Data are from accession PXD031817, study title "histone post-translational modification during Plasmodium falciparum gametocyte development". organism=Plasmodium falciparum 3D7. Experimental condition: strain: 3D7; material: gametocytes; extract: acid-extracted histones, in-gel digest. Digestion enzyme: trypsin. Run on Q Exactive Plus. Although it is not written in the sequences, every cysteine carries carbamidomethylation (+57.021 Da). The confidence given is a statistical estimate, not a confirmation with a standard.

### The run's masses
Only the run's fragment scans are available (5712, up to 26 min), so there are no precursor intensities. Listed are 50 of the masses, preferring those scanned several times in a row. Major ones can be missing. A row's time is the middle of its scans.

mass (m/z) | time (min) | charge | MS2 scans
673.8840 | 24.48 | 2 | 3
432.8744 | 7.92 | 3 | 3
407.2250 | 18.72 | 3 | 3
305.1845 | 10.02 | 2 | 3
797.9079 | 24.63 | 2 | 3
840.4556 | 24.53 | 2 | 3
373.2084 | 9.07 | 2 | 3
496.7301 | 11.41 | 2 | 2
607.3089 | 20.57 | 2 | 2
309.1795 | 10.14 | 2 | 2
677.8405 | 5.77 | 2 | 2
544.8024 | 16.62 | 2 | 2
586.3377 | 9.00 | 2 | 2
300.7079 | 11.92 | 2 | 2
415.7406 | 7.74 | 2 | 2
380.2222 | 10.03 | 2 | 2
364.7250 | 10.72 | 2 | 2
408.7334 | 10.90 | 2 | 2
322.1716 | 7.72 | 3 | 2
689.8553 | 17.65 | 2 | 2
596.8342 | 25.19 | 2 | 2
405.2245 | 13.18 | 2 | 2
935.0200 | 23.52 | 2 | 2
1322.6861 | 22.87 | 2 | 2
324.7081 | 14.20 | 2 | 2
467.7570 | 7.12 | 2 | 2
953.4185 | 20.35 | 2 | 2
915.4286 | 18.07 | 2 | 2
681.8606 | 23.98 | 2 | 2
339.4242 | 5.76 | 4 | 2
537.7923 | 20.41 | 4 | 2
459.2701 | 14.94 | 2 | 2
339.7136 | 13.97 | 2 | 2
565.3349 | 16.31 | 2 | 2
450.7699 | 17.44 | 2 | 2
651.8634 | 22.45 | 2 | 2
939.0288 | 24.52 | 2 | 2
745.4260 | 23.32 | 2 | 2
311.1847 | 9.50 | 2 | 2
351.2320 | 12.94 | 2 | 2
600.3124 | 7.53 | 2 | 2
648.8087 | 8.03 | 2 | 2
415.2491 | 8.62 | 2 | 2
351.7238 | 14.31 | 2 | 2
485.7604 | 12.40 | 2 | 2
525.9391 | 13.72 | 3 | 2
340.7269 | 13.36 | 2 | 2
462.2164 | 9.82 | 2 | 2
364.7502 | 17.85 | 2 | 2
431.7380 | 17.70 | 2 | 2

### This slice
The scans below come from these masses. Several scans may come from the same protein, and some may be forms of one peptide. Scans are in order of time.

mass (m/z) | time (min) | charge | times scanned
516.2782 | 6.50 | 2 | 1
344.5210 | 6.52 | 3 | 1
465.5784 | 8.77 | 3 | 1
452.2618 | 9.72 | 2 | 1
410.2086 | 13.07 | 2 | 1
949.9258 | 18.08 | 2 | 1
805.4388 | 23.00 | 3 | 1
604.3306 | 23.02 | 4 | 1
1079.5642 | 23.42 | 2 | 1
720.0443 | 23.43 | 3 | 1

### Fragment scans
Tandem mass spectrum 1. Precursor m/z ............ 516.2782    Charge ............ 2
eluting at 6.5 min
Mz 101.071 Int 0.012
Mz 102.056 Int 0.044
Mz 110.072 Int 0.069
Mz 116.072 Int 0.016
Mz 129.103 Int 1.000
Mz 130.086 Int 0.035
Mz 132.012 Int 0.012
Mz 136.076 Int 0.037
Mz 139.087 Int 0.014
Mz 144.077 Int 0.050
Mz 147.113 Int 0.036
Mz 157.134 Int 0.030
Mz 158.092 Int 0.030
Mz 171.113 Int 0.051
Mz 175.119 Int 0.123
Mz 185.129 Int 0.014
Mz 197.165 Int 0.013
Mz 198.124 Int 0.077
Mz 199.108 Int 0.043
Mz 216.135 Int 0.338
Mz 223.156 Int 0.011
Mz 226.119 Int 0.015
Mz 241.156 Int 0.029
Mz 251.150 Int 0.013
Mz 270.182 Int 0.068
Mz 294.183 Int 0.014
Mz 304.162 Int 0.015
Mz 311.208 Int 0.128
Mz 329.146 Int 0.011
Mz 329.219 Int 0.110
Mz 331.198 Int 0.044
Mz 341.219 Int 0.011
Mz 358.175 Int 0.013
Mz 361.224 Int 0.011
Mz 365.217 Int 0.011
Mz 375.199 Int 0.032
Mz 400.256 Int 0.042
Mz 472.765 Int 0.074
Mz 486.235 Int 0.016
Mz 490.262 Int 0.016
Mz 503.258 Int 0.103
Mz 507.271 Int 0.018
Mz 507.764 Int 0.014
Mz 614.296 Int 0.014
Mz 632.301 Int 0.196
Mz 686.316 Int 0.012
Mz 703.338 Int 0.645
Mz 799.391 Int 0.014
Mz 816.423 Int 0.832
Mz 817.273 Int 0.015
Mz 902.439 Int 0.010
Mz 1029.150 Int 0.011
Proposed peptide: SKLAEQAER (99%)
Peak labels: y1 (175.119), y2 (304.162), y3 (375.199), y4 (503.258), y5 (632.301), y6 (703.338), y7 (816.423), y8^2 (472.765), b2 (216.135), b3 (329.219), b4 (400.256), y1-NH3 (158.092), y3-NH3 (358.175), y4-NH3 (486.235), y5-H2O (614.296), y6-NH3 (686.316), y7-NH3 (799.391), b2-H2O (198.124), b2-NH3 (199.108), b3-H2O (311.208), precursor-H2O^2 (507.271), precursor-NH3^2 (507.764), int. LA-CO (157.134), int. LA (185.129), int. AEQ (329.146), imm Q (101.071), imm E (102.056)

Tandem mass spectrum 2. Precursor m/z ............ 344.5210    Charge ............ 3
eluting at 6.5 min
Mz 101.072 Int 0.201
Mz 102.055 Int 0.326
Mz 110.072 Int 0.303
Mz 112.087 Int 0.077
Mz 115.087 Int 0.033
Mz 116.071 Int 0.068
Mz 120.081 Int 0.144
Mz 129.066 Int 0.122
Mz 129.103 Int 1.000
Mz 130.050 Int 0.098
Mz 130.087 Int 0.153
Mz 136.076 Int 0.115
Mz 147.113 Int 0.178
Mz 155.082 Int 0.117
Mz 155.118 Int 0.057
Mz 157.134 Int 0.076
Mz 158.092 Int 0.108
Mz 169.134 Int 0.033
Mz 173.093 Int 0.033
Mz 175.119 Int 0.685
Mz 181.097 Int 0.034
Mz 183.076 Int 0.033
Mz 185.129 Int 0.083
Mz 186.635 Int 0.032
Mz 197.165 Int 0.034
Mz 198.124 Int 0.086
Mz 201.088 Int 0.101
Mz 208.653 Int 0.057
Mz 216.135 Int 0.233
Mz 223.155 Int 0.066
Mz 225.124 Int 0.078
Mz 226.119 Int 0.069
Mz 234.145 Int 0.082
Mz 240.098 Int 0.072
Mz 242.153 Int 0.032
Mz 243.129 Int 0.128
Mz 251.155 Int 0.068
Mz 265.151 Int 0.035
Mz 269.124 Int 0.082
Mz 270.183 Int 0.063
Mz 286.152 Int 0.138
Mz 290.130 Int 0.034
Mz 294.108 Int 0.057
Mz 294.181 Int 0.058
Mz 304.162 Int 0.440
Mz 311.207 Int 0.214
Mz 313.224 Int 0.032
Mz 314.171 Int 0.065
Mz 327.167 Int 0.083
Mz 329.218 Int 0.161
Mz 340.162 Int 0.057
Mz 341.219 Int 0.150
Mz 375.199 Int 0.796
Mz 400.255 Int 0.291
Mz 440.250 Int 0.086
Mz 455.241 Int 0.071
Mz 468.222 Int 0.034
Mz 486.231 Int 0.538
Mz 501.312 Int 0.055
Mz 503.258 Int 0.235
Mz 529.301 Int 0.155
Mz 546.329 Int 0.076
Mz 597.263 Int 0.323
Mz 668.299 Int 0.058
The same neutral mass as scan 1, at another charge and at about the same time. Recurring here: scan 1's b2, b3, b4, y1, y2, y3 and y4.
Proposed peptide: SKLAEQAER (99%)
Peak labels: y1 (175.119), y2 (304.162), y3 (375.199), y4 (503.258), b2 (216.135), b3 (329.218), b4 (400.255), b5 (529.301), b5^2 (265.151), y1-NH3 (158.092), y2-H2O (286.152), y4-NH3 (486.231), y4-H2O^2 (243.129), b2-H2O (198.124), b3-H2O (311.207), int. LA-CO (157.134), int. AE-CO (173.093), int. AE-H2O (183.076), int. LA (185.129), int. AE (201.088), int. KLA (313.224), int. LAE (314.171), imm Q (101.072), imm E (102.055), imm R-NH3 (112.087)

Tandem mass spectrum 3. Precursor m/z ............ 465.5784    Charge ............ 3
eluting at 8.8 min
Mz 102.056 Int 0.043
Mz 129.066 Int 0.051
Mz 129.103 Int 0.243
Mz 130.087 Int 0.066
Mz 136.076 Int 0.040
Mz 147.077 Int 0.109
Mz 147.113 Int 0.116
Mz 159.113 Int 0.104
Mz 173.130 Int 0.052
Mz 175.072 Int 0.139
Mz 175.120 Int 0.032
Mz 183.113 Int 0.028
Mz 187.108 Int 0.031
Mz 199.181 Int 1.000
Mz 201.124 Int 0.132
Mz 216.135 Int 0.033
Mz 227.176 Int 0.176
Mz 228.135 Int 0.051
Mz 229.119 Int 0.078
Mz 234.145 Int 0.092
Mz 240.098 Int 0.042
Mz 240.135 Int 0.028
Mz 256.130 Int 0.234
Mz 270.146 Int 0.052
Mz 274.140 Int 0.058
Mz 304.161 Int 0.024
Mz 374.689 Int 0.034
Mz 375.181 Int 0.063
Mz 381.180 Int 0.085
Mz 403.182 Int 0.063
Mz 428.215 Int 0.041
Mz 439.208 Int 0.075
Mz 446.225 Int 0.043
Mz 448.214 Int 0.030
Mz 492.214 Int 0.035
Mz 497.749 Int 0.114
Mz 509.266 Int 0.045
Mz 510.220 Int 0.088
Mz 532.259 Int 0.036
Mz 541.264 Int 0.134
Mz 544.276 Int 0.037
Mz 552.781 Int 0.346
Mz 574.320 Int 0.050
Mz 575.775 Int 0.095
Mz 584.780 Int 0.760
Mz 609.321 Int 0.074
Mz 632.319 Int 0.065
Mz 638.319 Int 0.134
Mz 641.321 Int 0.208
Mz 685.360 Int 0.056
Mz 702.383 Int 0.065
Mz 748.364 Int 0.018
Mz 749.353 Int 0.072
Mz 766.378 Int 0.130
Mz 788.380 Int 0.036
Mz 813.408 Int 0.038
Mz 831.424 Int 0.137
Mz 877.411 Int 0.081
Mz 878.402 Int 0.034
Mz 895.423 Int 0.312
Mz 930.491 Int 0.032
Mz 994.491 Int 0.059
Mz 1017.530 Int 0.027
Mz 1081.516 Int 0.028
Proposed peptide: IISSVEQKEM[+15.9949]SK (99%)
Peak labels: y1 (147.113), y2 (234.145), y3 (381.180), y4 (510.220), y5 (638.319), y6 (766.378), y7 (895.423), y7^2 (448.214), y8 (994.491), y8^2 (497.749), y9 (1081.516), y9^2 (541.264), y10^2 (584.780), y11^2 (641.321), b2 (227.176), y1-H2O (129.103), y1-NH3 (130.087), y2-H2O (216.135), y4-CH4SO (446.225), y4-H2O (492.214), y5-CH4SO (574.320), y6-CH4SO (702.383), y6-H2O (748.364), y6-NH3 (749.353), y6-H2O^2 (374.689), y6-NH3^2 (375.181), y7-CH4SO (831.424), y7-H2O (877.411), y7-NH3 (878.402), y7-H2O^2 (439.208), y8-CH4SO (930.491), y9-CH4SO^2 (509.266), y9-H2O^2 (532.259), y10-CH4SO^2 (552.781), y10-H2O^2 (575.775), y11-CH4SO^2 (609.321), y11-H2O^2 (632.319), a2 (199.181), int. SS-CO (147.077), int. SV-CO (159.113), int. IS-CO (173.130), int. SS (175.072), int. IS-H2O (183.113), int. SV (187.108), int. IS (201.124), int. VE (229.119), int. SSV-H2O (256.130), int. SSV (274.140), int. SSVE (403.182), imm E (102.056)

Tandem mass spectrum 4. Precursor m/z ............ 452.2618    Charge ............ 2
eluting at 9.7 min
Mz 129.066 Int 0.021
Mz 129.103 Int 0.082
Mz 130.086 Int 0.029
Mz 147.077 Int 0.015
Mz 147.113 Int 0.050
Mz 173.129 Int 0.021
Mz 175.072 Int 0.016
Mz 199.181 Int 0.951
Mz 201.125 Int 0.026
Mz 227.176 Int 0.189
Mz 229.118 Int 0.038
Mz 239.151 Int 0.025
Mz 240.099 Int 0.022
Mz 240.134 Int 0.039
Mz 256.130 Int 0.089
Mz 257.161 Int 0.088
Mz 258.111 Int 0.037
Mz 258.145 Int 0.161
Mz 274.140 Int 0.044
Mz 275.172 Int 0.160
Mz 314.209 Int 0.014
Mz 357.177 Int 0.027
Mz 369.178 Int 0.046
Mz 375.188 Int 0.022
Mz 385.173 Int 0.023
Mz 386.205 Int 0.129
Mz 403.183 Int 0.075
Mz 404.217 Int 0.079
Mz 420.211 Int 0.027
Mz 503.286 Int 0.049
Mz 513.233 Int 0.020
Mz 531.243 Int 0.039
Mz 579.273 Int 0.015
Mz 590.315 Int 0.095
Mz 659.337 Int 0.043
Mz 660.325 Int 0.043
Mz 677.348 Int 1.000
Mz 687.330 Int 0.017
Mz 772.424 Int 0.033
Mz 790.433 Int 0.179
Against scan 3, this peptide measures about 491.20 Da lighter. Shared peaks include that scan's b2 and y1. Shifted by that mass: scan 3's y6 to 275.172 (y2 here), y7 to 404.217 (y3 here), y8 to 503.286 (y4 here), y9 to 590.315 (y5 here).
Proposed peptide: IISSVEQK (99%)
Peak labels: y1 (147.113), y2 (275.172), y3 (404.217), y4 (503.286), y5 (590.315), y6 (677.348), y7 (790.433), b2 (227.176), b3 (314.209), y1-H2O (129.103), y1-NH3 (130.086), y2-H2O (257.161), y2-NH3 (258.145), y3-H2O (386.205), y6-H2O (659.337), y6-NH3 (660.325), y7-H2O (772.424), a2 (199.181), int. SS-CO (147.077), int. IS-CO (173.129), int. SS (175.072), int. IS (201.125), int. VE (229.118), int. EQ-H2O (240.099), int. SSV-H2O (256.130), int. EQ (258.111), int. SSV (274.140), int. VEQ (357.177), int. SSVE (403.183)

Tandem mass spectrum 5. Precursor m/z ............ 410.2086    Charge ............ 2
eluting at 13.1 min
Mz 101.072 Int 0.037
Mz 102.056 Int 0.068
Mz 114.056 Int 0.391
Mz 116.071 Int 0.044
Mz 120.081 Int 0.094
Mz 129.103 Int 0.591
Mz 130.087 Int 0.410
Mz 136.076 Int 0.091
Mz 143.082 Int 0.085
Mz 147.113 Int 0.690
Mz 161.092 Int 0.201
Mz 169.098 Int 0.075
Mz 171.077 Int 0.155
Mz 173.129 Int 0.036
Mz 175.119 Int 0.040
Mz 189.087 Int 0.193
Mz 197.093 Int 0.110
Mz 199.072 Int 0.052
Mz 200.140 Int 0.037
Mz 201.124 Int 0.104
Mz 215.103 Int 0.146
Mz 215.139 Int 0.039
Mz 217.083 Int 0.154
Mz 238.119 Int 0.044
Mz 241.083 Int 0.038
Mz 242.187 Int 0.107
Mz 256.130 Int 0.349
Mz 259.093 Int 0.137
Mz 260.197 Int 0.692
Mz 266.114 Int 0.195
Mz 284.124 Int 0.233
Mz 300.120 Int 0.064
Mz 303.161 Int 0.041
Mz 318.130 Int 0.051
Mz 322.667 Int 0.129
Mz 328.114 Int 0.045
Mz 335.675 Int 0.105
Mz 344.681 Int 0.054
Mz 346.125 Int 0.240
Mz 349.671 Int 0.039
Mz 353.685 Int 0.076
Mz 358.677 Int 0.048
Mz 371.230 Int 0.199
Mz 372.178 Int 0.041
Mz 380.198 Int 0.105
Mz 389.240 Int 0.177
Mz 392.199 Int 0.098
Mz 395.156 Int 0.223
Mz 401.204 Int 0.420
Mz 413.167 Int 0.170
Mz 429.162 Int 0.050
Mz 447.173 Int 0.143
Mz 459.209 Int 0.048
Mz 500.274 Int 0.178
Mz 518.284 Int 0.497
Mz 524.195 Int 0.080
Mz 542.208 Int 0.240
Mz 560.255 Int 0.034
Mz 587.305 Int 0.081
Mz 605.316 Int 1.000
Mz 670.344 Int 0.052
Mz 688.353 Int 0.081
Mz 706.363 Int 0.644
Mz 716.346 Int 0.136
Proposed peptide: [+42.0106]-ATSEELK (99%)
Peak labels: y1 (147.113), y2 (260.197), y3 (389.240), y4 (518.284), y5 (605.316), y5^2 (303.161), y6 (706.363), y6^2 (353.685), b1 (114.056), b2 (215.103), y1-H2O (129.103), y1-NH3 (130.087), y2-H2O (242.187), y3-H2O (371.230), y4-H2O (500.274), y5-H2O (587.305), y6-H2O (688.353), y6-H2O^2 (344.681), b2-H2O (197.093), b3-H2O (284.124), b4-H2O (413.167), b5-H2O (542.208), precursor-H2O^2 (401.204), int. TS-CO (161.092), int. TS-H2O (171.077), int. TS (189.087), int. SE-H2O (199.072), int. SE (217.083), int. EE-H2O (241.083), int. EE (259.093), int. TSE-H2O (300.120), int. TSE (318.130), int. SEE-H2O (328.114), int. SEE (346.125), int. EEL (372.178), int. TSEE (447.173), int. SEEL (459.209), imm E (102.056)

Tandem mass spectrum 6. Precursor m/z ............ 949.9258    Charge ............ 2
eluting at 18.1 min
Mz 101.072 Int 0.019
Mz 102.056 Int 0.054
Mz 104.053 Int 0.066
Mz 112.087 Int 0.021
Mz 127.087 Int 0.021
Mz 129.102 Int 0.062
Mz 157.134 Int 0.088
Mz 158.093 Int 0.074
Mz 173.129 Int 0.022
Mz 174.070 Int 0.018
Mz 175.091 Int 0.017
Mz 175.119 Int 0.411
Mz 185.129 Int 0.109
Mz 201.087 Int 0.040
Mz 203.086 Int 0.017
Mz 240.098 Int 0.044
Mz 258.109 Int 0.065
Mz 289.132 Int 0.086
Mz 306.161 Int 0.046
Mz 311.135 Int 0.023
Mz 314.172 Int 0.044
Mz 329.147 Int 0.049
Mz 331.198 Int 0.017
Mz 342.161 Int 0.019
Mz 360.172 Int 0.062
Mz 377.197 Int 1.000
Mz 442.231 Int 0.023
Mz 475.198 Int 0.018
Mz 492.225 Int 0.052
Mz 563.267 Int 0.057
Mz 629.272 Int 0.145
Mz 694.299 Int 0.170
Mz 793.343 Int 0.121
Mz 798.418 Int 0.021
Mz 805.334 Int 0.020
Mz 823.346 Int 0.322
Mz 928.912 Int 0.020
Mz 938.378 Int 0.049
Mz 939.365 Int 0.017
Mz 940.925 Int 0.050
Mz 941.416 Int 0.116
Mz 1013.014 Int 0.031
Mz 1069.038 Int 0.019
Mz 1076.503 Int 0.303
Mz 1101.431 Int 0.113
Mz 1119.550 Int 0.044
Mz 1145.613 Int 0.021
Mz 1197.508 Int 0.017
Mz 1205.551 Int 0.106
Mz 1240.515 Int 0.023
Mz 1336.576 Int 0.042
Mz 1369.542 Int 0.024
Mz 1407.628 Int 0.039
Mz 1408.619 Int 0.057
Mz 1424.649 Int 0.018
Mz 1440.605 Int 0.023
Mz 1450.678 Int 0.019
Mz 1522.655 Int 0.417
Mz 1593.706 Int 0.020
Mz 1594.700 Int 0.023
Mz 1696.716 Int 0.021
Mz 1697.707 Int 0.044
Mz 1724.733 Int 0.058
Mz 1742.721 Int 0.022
Proposed peptide: LAEQAERYDEMADAMR (99%)
Peak labels: y1 (175.119), y2 (306.161), y3 (377.197), y4 (492.225), y5 (563.267), y6 (694.299), y7 (823.346), y8 (938.378), y9 (1101.431), y10^2 (629.272), y13^2 (793.343), b2 (185.129), b3 (314.172), b4 (442.231), b7 (798.418), b9 (1076.503), b10 (1205.551), b11 (1336.576), b12 (1407.628), b13 (1522.655), b14 (1593.706), b15 (1724.733), y1-NH3 (158.093), y2-NH3 (289.132), y3-NH3 (360.172), y4-NH3 (475.198), y7-H2O (805.334), y10-NH3 (1240.515), y11-NH3 (1369.542), y12-NH3 (1440.605), y14-H2O (1696.716), y14-NH3 (1697.707), a2 (157.134), precursor-H2O^2 (940.925), precursor-NH3^2 (941.416), int. MA-CO (175.091), int. AE (201.087), int. MA (203.086), int. EQ-H2O (240.098), int. EQ (258.109), int. AEQ-H2O (311.135), int. AEQ (329.147), imm Q (101.072), imm E (102.056), imm M (104.053), imm R-NH3 (112.087), b14 13C (1594.700)

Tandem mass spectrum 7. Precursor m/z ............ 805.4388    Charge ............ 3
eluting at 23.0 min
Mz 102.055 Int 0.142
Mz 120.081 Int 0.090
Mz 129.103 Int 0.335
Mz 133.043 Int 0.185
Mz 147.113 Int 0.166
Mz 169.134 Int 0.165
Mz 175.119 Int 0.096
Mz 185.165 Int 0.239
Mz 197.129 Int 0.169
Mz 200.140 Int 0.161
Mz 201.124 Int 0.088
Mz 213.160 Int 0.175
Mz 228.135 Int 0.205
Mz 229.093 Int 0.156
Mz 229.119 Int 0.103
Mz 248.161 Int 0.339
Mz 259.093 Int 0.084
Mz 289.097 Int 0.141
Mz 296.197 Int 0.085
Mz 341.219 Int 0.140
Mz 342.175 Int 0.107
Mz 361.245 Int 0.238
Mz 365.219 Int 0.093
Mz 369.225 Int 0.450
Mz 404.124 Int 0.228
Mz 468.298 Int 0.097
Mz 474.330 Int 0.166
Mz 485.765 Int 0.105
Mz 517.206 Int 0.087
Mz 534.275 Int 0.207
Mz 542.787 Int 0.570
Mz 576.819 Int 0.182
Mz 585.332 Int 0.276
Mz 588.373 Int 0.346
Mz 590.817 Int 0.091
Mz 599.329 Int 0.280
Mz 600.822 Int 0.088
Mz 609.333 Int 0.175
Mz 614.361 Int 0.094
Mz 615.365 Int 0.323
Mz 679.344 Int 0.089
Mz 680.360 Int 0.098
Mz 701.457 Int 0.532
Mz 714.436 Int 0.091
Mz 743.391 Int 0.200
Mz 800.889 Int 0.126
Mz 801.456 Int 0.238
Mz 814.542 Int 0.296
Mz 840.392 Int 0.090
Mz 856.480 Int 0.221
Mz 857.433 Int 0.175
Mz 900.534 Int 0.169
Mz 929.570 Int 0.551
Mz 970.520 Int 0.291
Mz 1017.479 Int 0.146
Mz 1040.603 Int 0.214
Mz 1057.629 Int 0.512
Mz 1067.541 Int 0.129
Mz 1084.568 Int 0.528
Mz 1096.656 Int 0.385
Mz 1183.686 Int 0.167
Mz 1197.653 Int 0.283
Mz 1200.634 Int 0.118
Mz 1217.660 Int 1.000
Proposed peptide: KKVEEELNNICQDILNLLTK (99%)
Peak labels: y1 (147.113), y2 (248.161), y3 (361.245), y4 (474.330), y5 (588.373), y6 (701.457), y7 (814.542), y8 (929.570), y9 (1057.629), y10 (1217.660), y10^2 (609.333), b2^2 (129.103), b6 (743.391), b7 (856.480), b8 (970.520), b8^2 (485.765), b9 (1084.568), b9^2 (542.787), b10 (1197.653), b10^2 (599.329), b11^2 (679.344), b13^2 (800.889), b14^2 (857.433), y9-NH3 (1040.603), y10-NH3 (1200.634), y10-NH3^2 (600.822), b9-NH3 (1067.541), b9-NH3^2 (534.275), b10-NH3^2 (590.817), int. LN-CO (200.140), int. VE-CO (201.124), int. LN (228.135), int. NN (229.093), int. VE (229.119), int. EE (259.093), int. CQ (289.097), int. ILN (341.219), int. LNN (342.175), int. CQD (404.124), int. ICQD (517.206), imm E (102.055), imm C(cam) (133.043)

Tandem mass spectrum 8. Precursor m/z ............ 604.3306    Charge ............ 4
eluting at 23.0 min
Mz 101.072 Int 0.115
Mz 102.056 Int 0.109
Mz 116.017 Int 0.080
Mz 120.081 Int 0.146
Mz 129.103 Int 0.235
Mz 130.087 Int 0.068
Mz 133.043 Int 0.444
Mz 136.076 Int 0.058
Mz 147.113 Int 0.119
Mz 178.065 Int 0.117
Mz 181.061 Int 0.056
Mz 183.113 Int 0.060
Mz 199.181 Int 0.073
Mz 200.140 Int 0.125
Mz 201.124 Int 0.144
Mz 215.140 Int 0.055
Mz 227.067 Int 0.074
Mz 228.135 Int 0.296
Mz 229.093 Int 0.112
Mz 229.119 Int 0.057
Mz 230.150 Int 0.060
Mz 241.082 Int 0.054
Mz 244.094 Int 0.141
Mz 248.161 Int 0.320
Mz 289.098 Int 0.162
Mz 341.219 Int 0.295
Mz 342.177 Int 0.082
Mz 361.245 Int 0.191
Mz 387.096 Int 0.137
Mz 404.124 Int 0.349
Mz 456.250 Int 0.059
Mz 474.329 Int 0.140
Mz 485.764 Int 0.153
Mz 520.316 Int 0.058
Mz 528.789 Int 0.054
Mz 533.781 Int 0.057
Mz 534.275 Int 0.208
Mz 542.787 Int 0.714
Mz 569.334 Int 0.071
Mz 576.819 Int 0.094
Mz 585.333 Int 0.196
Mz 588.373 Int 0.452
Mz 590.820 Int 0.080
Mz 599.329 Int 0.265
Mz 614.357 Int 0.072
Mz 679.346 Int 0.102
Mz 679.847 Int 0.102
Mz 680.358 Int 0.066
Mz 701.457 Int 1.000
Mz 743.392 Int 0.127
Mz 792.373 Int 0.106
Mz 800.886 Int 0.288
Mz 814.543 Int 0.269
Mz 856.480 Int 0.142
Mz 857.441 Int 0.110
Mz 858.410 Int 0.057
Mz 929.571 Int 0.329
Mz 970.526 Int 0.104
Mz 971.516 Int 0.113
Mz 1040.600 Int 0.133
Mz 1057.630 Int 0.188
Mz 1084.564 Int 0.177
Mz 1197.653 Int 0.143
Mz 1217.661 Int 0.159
Same neutral mass as scan 7, at another charge and at about the same time. The peaks in common include that scan's y3, y4, y5, y6, y7, y8, y9 and y10.
Proposed peptide: KKVEEELNNICQDILNLLTK (99%)
Peak labels: y1 (147.113), y2 (248.161), y3 (361.245), y4 (474.329), y5 (588.373), y6 (701.457), y7 (814.543), y8 (929.571), y9 (1057.630), y10 (1217.661), b2^2 (129.103), b5 (614.357), b6 (743.392), b7 (856.480), b8 (970.526), b8^2 (485.764), b9 (1084.564), b9^2 (542.787), b10 (1197.653), b10^2 (599.329), b11^2 (679.346), b13^2 (800.886), y1-NH3 (130.087), y2-H2O (230.150), y9-NH3 (1040.600), y9-H2O^2 (520.316), b9-H2O^2 (533.781), b9-NH3^2 (534.275), b10-NH3^2 (590.820), b13-NH3^2 (792.373), int. LN-CO (200.140), int. VE-CO (201.124), int. LT (215.140), int. LN (228.135), int. NN (229.093), int. VE (229.119), int. QD (244.094), int. CQ (289.098), int. ILN (341.219), int. LNN (342.177), int. CQD (404.124), int. DILN (456.250), imm Q (101.072), imm E (102.056), imm C(cam) (133.043), b11^2 13C (679.847)

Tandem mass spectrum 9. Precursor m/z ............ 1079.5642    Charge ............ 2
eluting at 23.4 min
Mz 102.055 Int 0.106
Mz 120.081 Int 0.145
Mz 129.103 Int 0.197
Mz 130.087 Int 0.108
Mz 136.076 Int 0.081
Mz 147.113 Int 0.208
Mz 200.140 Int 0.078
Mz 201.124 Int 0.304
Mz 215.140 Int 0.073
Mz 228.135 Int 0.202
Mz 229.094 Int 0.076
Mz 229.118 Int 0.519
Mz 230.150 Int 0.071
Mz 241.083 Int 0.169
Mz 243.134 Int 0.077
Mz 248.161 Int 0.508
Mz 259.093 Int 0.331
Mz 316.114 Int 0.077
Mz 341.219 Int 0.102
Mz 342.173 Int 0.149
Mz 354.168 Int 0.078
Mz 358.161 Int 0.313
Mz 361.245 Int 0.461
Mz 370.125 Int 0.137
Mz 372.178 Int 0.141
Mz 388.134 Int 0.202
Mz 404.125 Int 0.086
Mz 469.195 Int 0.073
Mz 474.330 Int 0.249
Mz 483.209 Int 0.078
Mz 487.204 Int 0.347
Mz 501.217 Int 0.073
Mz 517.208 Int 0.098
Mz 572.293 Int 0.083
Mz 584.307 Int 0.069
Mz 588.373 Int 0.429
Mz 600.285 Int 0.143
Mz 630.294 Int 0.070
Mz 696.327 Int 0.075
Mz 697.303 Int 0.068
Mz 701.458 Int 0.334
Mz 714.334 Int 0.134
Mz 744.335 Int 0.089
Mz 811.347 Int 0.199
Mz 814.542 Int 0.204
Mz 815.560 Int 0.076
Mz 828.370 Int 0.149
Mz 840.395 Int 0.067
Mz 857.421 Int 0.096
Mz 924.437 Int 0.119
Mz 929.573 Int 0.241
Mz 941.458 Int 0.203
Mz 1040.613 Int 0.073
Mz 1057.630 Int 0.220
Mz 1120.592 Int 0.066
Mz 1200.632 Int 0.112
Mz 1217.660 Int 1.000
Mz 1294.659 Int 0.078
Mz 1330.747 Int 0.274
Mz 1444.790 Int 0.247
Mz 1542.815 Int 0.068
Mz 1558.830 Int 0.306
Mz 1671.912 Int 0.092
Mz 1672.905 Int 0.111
Compared with scan 8, this peptide measures about 256.18 Da lighter. The peaks in common include that scan's y3, y4, y5, y6, y7, y8, y9 and y10. Shifted by that mass: scan 8's b6 to 487.204 (b4 here), b8 to 714.334 (b6 here), b9 to 828.370 (b7 here), b10 to 941.458 (b8 here).
Proposed peptide: VEEELNNICQDILNLLTK (99%)
Peak labels: y1 (147.113), y2 (248.161), y3 (361.245), y4 (474.330), y5 (588.373), y6 (701.458), y7 (814.542), y8 (929.573), y9 (1057.630), y10 (1217.660), y11 (1330.747), y12 (1444.790), y13 (1558.830), y14 (1671.912), b2 (229.118), b3 (358.161), b4 (487.204), b5 (600.285), b6 (714.334), b7 (828.370), b8 (941.458), y1-H2O (129.103), y1-NH3 (130.087), y2-H2O (230.150), y10-NH3 (1200.632), b4-H2O (469.195), b6-H2O (696.327), b6-NH3 (697.303), b7-NH3 (811.347), b8-NH3 (924.437), a2 (201.124), a5 (572.293), int. LN-CO (200.140), int. LT (215.140), int. LN (228.135), int. NN (229.094), int. EE-H2O (241.083), int. EL (243.134), int. EE (259.093), int. ILN (341.219), int. EEL-H2O (354.168), int. EEE-H2O (370.125), int. EEL (372.178), int. EEE (388.134), int. CQD (404.125), int. EEEL (501.217), int. ICQD (517.208), imm E (102.055), y14 13C (1672.905)

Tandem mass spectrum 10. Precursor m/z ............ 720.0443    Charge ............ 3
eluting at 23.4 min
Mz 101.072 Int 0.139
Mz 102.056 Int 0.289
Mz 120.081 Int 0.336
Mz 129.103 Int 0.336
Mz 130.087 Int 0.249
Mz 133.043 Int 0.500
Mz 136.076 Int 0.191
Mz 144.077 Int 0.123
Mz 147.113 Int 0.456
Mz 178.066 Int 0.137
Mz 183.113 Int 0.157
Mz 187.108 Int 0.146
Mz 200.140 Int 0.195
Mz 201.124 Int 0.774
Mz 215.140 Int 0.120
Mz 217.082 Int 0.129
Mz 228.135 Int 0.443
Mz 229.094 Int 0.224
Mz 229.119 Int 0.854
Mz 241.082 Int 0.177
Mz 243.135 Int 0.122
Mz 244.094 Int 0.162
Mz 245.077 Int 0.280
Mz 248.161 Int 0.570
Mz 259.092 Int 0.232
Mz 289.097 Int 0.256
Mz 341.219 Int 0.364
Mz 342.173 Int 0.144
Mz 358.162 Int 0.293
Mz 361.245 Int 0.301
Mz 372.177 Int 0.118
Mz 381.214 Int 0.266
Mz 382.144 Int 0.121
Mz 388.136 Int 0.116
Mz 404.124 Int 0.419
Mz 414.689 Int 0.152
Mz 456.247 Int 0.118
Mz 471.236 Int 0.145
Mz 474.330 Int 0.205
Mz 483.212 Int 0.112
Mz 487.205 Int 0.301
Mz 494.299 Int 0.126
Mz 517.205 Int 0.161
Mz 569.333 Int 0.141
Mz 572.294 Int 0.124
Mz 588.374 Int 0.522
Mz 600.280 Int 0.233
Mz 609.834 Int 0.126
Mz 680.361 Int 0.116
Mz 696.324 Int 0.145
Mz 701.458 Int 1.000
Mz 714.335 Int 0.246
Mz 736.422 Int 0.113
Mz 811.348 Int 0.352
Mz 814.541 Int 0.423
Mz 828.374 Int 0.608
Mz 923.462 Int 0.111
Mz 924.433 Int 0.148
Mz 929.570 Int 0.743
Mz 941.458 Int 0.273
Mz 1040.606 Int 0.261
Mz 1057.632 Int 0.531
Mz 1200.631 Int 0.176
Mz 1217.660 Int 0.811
Same neutral mass as scan 9, at another charge and at about the same time. The peaks in common include that scan's y3, y4, y5, y6, y7, y8, y9 and y10.
Proposed peptide: VEEELNNICQDILNLLTK (99%)
Peak labels: y1 (147.113), y2 (248.161), y3 (361.245), y4 (474.330), y5 (588.374), y6 (701.458), y7 (814.541), y8 (929.570), y9 (1057.632), y10 (1217.660), b2 (229.119), b3 (358.162), b4 (487.205), b6 (714.335), b7 (828.374), b8 (941.458), y1-H2O (129.103), y1-NH3 (130.087), y9-NH3 (1040.606), y10-NH3 (1200.631), b6-H2O (696.324), b7-NH3 (811.348), b8-NH3 (924.433), a2 (201.124), int. LN-CO (200.140), int. LT (215.140), int. LN (228.135), int. NN (229.094), int. EE-H2O (241.082), int. EL (243.135), int. QD (244.094), int. EE (259.092), int. CQ (289.097), int. ILN (341.219), int. EEL (372.177), int. EEE (388.136), int. CQD (404.124), int. DILN (456.247), int. ICQD (517.205), imm Q (101.072), imm E (102.056), imm C(cam) (133.043)

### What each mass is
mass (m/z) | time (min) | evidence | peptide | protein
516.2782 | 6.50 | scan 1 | SKLAEQAER | 14-3-3I
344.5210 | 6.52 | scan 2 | SKLAEQAER | 14-3-3I
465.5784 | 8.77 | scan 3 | IISSVEQKEM[+15.9949]SK | 14-3-3I
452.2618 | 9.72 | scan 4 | IISSVEQK | 14-3-3I
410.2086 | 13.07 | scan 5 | [+42.0106]-ATSEELK | 14-3-3I
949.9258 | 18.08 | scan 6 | LAEQAERYDEMADAMR | 14-3-3I
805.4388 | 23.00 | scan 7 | KKVEEELNNICQDILNLLTK | 14-3-3I
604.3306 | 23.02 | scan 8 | KKVEEELNNICQDILNLLTK | 14-3-3I
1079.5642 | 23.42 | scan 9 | VEEELNNICQDILNLLTK | 14-3-3I
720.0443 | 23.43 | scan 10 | VEEELNNICQDILNLLTK | 14-3-3I

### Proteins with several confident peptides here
- Scans 1, 2, 3, 4, 5, 6, 7, 8, 9 and 10: 7 peptides of 14-3-3 protein I (14-3-3I, C0H4V6). These scans cover residues 2-8, 18-35, 74-85 and 99-118 of its 262 residues.